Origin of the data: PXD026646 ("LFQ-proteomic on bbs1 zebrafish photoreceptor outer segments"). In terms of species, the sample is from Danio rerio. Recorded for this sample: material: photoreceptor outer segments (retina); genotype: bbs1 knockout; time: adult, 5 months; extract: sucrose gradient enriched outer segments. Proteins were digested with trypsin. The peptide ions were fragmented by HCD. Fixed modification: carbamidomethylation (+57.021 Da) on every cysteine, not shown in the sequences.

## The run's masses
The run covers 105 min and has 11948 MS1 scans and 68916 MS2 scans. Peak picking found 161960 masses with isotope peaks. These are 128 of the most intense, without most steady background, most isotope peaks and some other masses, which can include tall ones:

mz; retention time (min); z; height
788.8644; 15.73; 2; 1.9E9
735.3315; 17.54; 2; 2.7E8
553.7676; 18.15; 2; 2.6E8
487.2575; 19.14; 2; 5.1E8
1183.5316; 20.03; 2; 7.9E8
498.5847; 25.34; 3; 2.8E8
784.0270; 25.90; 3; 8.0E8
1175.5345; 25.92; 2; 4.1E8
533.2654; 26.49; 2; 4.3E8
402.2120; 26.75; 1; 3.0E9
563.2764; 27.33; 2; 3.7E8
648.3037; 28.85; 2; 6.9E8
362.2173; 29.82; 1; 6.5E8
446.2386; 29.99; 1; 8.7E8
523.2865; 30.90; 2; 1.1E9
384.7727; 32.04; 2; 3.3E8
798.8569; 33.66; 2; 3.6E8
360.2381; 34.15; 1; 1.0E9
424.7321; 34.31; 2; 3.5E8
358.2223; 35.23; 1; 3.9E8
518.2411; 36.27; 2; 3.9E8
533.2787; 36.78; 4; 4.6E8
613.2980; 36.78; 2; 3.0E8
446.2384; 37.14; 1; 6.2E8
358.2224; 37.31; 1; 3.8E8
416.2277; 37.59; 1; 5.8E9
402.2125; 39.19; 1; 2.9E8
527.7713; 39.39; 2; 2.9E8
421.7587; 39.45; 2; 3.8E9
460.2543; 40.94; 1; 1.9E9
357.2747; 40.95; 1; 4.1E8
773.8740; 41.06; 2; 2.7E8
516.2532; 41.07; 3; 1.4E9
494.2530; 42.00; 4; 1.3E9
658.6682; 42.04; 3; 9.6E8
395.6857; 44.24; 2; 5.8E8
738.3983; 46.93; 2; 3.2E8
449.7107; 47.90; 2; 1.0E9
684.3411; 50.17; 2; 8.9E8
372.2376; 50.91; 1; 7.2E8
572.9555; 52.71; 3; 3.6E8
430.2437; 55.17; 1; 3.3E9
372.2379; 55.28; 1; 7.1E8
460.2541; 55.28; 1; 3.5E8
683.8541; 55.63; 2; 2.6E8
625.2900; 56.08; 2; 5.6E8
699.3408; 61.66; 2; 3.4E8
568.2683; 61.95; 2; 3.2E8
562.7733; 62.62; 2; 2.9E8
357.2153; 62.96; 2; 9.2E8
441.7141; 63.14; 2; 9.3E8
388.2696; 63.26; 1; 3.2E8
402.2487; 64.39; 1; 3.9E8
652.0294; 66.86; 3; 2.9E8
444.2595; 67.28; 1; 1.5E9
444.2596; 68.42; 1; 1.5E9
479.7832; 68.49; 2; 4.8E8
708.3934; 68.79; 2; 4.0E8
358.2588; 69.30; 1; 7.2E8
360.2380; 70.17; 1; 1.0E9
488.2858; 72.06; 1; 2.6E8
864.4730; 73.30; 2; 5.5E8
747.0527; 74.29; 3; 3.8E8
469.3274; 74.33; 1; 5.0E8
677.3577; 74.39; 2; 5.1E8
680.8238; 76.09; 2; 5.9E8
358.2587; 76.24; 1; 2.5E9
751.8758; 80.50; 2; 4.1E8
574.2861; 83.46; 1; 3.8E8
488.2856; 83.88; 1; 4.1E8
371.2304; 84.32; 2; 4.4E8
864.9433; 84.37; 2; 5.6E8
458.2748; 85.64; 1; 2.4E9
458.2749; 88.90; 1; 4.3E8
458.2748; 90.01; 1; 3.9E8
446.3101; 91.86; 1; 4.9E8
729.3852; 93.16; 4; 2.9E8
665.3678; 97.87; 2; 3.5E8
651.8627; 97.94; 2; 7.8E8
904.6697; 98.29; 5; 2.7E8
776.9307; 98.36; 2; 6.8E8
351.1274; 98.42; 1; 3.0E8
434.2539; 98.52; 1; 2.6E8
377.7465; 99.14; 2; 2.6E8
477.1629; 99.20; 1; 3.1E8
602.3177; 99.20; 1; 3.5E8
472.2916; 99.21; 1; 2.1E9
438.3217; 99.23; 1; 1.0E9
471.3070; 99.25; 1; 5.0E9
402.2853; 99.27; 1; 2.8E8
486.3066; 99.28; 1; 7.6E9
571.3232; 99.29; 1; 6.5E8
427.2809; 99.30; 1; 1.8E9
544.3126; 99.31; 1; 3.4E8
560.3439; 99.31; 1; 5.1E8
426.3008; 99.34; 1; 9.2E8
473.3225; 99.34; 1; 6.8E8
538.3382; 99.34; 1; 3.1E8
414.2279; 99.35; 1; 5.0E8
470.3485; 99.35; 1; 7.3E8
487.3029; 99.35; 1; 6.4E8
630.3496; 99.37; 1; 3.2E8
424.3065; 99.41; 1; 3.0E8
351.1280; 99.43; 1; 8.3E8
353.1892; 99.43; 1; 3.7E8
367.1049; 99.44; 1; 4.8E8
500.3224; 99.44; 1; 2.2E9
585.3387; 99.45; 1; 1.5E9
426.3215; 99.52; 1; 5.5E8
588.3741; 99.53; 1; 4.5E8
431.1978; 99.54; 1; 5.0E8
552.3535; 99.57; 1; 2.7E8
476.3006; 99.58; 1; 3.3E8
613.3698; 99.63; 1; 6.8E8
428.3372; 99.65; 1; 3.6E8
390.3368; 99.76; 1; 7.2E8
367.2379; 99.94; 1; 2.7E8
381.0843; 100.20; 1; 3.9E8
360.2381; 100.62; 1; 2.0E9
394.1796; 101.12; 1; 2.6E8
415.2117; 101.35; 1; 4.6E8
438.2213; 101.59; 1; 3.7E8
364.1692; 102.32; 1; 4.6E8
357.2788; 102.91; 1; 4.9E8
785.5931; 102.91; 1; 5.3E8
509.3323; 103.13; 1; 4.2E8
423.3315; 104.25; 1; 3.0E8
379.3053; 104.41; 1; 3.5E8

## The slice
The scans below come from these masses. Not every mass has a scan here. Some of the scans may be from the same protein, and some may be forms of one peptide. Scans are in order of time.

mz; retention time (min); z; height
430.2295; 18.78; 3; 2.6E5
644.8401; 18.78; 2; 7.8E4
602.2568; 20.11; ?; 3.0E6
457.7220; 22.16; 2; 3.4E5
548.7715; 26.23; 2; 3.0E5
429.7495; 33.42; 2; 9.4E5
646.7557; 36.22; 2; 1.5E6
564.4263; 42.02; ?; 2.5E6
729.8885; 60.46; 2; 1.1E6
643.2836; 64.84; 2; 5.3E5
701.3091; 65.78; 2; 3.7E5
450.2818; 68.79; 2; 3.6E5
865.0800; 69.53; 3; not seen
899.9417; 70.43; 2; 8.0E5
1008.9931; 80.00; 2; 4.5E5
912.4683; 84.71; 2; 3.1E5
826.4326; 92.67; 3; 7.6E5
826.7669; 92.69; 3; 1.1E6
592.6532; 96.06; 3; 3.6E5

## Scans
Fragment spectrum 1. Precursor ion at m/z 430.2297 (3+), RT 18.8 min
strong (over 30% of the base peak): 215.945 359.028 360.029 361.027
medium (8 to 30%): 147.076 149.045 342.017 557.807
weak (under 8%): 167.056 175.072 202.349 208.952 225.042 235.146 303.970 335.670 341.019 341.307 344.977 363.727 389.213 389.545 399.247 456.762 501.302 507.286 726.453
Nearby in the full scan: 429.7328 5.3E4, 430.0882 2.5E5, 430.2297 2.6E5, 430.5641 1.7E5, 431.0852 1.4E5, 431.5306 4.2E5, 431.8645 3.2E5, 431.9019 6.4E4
Top hit: SSTTDAPKPSVAK
Conf.: secure
Assigned peaks:
147.076,a2
175.072,b2
363.727,y7(2+)
399.247,y8(2+)
456.762,y9(2+)
501.302,y5
507.286,y10(2+)
557.807,y11(2+)
726.453,y7

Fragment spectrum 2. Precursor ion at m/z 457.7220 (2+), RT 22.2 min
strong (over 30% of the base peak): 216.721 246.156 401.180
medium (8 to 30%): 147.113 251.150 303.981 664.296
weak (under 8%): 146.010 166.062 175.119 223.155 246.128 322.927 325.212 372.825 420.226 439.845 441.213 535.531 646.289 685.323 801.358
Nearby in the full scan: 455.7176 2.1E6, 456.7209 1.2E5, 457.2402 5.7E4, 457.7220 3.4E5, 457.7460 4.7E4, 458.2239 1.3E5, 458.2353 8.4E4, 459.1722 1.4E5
Top hit: LHEDSWK
Conf.: favoured
Assigned peaks:
147.113,y1
223.155,a2
251.150,b2
401.180,y6(2+)
420.226,y3
646.289,y5-18
664.296,y5
801.358,y6

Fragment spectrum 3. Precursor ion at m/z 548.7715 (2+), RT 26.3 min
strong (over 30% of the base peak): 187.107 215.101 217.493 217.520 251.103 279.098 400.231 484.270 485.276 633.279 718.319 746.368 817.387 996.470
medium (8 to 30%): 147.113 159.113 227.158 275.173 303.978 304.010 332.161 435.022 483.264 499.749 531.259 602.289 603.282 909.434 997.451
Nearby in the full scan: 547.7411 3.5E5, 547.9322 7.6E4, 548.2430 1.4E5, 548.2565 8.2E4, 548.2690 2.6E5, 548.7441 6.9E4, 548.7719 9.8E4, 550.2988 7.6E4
Top hit: VSYIDQDQK selected as M+1
Conf.: secure
Assigned peaks:
147.113,y1
159.113,a2
187.107,b2
275.173,y2
332.161,b3-18
633.279,y5
746.368,y6
909.434,y7
996.470,y8

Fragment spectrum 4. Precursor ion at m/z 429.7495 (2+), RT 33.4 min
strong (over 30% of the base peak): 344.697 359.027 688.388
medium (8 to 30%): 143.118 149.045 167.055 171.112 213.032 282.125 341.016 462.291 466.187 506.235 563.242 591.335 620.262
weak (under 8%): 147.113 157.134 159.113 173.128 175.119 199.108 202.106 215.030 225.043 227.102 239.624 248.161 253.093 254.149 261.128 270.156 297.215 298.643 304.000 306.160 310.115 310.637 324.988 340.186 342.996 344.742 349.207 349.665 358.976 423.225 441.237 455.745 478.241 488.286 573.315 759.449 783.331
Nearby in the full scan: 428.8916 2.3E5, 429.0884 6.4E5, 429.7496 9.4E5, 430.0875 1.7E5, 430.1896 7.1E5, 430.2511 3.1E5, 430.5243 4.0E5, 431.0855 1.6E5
Top hit: AVPELTTK
Conf.: secure
Assigned peaks:
143.118,a2
147.113,y1
171.112,b2
248.161,y2
340.186,int(PEL)
344.697,y6(2+)
349.207,y3
441.237,int(PELT)
462.291,y4
591.335,y5
688.388,y6

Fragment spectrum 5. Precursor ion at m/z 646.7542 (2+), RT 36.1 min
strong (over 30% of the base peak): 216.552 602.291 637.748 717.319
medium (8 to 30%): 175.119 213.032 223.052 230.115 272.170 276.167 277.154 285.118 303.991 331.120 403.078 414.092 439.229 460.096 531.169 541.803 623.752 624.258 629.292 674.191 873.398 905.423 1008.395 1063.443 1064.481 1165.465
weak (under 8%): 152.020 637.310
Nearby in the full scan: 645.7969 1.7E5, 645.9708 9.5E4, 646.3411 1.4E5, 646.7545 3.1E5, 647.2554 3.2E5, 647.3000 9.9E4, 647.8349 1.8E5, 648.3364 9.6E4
Top hit: not identified

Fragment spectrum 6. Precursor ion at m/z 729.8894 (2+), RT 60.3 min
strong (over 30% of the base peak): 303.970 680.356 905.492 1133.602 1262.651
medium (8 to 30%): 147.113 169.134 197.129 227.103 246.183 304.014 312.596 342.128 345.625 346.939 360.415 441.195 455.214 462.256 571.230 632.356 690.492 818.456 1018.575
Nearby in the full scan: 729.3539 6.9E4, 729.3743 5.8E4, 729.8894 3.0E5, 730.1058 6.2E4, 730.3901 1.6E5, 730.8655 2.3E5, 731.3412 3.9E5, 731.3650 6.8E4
Top hit: VPEDLSSVAVSEVK
Conf.: secure
Assigned peaks:
147.113,y1
169.134,a2
197.129,b2
227.103,int(PE)
246.183,y2
342.128,int(PED)
441.195,b4
455.214,int(PEDL)
462.256,y4
632.356,y6
680.356,y13(2+)
818.456,y8
905.492,y9
1018.575,y10
1133.602,y11
1262.651,y12

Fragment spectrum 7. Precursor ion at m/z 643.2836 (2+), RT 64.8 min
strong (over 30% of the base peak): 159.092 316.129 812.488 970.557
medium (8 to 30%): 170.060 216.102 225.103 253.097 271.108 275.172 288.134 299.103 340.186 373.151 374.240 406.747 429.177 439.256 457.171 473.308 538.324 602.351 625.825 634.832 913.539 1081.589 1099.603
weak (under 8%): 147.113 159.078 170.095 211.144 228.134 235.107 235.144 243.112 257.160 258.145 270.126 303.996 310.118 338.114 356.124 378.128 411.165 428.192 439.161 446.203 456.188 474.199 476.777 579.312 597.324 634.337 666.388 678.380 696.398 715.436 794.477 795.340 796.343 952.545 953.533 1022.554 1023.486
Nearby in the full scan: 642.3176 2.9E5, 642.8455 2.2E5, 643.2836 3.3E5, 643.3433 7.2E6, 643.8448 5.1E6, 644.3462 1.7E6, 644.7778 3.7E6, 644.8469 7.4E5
Top hit: DFDINEEEFK
Conf.: probable
Assigned peaks:
147.113,y1
235.107,a2
378.128,b3
446.203,y7-17(2+)
795.340,y6
Likely also present: WEGTPLEVVQK/2 at m/z 643.34, with y2 275.172, b2 316.129, b3 373.151, y3 374.240, y4 473.308, b4 474.199, y5 602.351, y6 715.436, y7 812.488, y8 913.539, y9 970.557, y10 1099.603

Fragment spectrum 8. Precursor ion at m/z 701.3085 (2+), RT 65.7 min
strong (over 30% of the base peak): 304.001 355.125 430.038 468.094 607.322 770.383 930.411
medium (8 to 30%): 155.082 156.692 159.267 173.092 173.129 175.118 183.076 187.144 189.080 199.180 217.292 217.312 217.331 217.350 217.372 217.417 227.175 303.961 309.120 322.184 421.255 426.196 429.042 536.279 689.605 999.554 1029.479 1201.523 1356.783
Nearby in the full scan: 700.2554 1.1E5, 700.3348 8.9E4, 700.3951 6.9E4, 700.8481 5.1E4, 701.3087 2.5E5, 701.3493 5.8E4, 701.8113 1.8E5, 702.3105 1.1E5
Top hit: EAGDVCYADVFR
Conf.: secure
Assigned peaks:
173.092,a2
175.118,y1
183.076,b2-18
322.184,y2
355.125,b4-18
421.255,y3
536.279,y4
607.322,y5
770.383,y6
930.411,y7
1029.479,y8
1201.523,y10

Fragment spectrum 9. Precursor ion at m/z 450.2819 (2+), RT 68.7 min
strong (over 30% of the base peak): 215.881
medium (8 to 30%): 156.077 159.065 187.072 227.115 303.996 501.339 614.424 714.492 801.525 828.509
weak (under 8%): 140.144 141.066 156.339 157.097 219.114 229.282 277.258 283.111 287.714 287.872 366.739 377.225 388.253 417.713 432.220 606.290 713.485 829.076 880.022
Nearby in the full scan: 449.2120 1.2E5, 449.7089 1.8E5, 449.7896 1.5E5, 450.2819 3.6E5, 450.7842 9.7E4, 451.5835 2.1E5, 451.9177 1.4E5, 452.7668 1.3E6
Top hit: ADVLLGALK
Conf.: secure
Assigned peaks:
187.072,b2
388.253,y4
501.339,y5
614.424,y6
713.485,y7
828.509,y8

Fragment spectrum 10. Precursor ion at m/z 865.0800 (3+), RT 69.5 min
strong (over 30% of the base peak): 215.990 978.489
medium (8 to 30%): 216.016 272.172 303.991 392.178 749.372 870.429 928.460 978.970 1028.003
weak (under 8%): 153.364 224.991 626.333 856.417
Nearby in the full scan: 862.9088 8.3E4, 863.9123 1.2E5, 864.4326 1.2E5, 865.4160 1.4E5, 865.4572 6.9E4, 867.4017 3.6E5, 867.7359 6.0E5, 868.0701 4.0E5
Top hit: IDYM(+15.99)VTDLEGGPRPPAPVEDSYR
Conf.: uncertain
Assigned peaks:
392.178,b3
749.372,y14(2+)
870.429,y16(2+)
1028.003,y19(2+)

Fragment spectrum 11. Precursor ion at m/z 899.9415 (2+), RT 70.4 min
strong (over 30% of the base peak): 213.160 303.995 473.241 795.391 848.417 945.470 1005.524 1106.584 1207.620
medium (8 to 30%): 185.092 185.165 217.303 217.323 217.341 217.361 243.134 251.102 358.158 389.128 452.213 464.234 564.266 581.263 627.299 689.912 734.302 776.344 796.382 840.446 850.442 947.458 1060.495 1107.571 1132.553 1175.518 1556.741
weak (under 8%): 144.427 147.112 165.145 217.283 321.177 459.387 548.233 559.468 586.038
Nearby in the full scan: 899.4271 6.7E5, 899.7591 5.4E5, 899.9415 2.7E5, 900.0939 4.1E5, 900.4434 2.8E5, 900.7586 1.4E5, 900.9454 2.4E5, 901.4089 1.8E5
Top hit: LEDSFTTPIPAYSETK
Conf.: secure
Assigned peaks:
147.112,y1
243.134,b2
358.158,b3
464.234,y4
548.233,int(PAYSE)
627.299,y5
776.344,b7-18
795.391,y7
1005.524,y9
1106.584,y10
1207.620,y11
1556.741,y14

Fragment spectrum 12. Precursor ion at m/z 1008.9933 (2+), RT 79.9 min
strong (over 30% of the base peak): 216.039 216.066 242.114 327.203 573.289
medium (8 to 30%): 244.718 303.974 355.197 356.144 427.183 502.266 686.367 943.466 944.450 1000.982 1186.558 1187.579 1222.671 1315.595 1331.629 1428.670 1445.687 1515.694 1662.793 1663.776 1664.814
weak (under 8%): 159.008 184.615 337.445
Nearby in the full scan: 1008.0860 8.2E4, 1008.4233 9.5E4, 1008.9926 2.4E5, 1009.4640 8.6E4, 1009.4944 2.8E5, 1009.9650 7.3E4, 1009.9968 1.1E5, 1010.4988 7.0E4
Top hit: SPGIFSLENEEQLPEEAK
Conf.: secure
Assigned peaks:
242.114,b3
327.203,a4
355.197,b4
356.144,int(PEE)
427.183,int(PEEA)
502.266,b5
573.289,y5
686.367,y6
943.466,y8
1186.558,y10
1315.595,y11
1331.629,b12
1428.670,y12
1515.694,y13
1662.793,y14

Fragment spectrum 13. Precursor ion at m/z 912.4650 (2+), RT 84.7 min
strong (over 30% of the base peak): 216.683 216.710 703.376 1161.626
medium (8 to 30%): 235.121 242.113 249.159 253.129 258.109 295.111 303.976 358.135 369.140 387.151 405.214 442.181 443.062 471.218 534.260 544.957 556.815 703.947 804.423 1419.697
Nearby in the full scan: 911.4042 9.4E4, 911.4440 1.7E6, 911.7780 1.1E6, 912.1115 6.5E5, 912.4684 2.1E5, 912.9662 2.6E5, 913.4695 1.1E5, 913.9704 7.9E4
Top hit: YIQEEPFLTPTFNPK
Conf.: probable
Assigned peaks:
249.159,a2
369.140,int(QEE-18)
387.151,int(QEE)
405.214,b3
534.260,b4
703.376,y6
804.423,y7
1161.626,y10
1419.697,y12

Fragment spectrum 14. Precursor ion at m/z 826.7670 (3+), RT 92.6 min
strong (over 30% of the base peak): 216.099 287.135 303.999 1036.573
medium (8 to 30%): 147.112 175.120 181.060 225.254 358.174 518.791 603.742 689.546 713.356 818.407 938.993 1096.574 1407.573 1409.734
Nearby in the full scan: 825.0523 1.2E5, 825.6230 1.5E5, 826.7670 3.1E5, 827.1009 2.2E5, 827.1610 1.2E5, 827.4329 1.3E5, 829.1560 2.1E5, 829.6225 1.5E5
Top hit: SQAALLEQVQNMQPLLDSNHIK selected as M+1
Conf.: probable
Assigned peaks:
147.112,y1
216.099,b2
287.135,b3
358.174,b4
518.791,y9(2+)
713.356,y6
1036.573,y9
1409.734,y12

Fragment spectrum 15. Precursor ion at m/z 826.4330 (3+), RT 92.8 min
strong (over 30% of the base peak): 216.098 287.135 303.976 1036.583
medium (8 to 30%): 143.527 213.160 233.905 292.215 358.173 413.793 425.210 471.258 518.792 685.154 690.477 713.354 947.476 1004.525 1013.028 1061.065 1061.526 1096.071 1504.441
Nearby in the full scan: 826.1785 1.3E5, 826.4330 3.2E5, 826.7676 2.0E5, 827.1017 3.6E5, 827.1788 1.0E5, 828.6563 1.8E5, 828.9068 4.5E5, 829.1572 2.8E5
Top hit: SQAALLEQVQNMQPLLDSNHIK
Conf.: probable
Assigned peaks:
216.098,b2
287.135,b3
358.173,b4
471.258,b5
518.792,y9(2+)
713.354,y6
947.476,y16(2+)
1036.583,y9
1096.071,y19(2+)

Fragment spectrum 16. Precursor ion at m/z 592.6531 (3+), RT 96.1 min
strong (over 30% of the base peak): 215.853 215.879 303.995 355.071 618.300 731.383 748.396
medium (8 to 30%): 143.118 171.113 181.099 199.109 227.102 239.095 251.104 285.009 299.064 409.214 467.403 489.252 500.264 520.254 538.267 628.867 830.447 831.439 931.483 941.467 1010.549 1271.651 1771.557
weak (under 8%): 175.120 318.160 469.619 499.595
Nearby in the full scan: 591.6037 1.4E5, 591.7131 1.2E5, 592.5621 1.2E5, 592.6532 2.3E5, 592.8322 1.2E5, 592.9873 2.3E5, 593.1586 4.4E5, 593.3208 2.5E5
Top hit: ETHGLPLPTVLEQWR
Conf.: secure
Assigned peaks:
175.120,y1
318.160,b6(2+)
489.252,y3
520.254,b5-18
538.267,b5
618.300,y4
731.383,y5
748.396,b7
830.447,y6
931.483,y7
1010.549,y8-18

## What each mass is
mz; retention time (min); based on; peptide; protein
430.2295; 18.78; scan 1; SSTTDAPKPSVAK; prr36b
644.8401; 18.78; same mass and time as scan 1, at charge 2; SSTTDAPKPSVAK; prr36b
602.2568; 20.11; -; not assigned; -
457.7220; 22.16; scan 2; LHEDSWK (uncertain); timm29, if the peptide is right
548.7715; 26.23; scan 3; VSYIDQDQK selected as M+1; acp6
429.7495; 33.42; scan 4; AVPELTTK; dctn3
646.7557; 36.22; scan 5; not assigned; -
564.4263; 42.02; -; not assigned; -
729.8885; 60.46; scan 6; VPEDLSSVAVSEVK; prr36b
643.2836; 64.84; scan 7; DFDINEEEFK; timm29
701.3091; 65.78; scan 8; EAGDVCYADVFR; srsf1a (or a close relative)
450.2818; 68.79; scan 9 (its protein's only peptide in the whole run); ADVLLGALK; paip1 (rests on one peptide)
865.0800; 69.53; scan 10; IDYM(+15.99)VTDLEGGPRPPAPVEDSYR (uncertain); acp6, if the peptide is right
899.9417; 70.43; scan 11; LEDSFTTPIPAYSETK; prr36b
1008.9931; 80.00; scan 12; SPGIFSLENEEQLPEEAK; prr36b
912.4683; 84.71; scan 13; YIQEEPFLTPTFNPK; acp6
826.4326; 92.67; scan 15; SQAALLEQVQNMQPLLDSNHIK; dctn3
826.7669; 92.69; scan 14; SQAALLEQVQNMQPLLDSNHIK selected as M+1; dctn3
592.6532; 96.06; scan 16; ETHGLPLPTVLEQWR; acp6

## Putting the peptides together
- Scans 1, 6, 11 and 12: 4 peptides of Uncharacterized protein prr36b (prr36b, A0AC58J0A9). These scans cover residues 205-217, 442-471 and 1354-1371 of its 1468 residues.
- Scans 3, 13 and 16: 3 peptides of Acid phosphatase 6, lysophosphatidic (acp6, A8WG92). These scans cover residues 124-138, 241-255 and 356-364 of its 405 residues. Scan 10 may belong here too.
- Scans 4, 14 and 15: 2 peptides of Dynactin 3 (P22) (dctn3, Q6GQL6). These scans cover residues 98-127 of its 187 residues.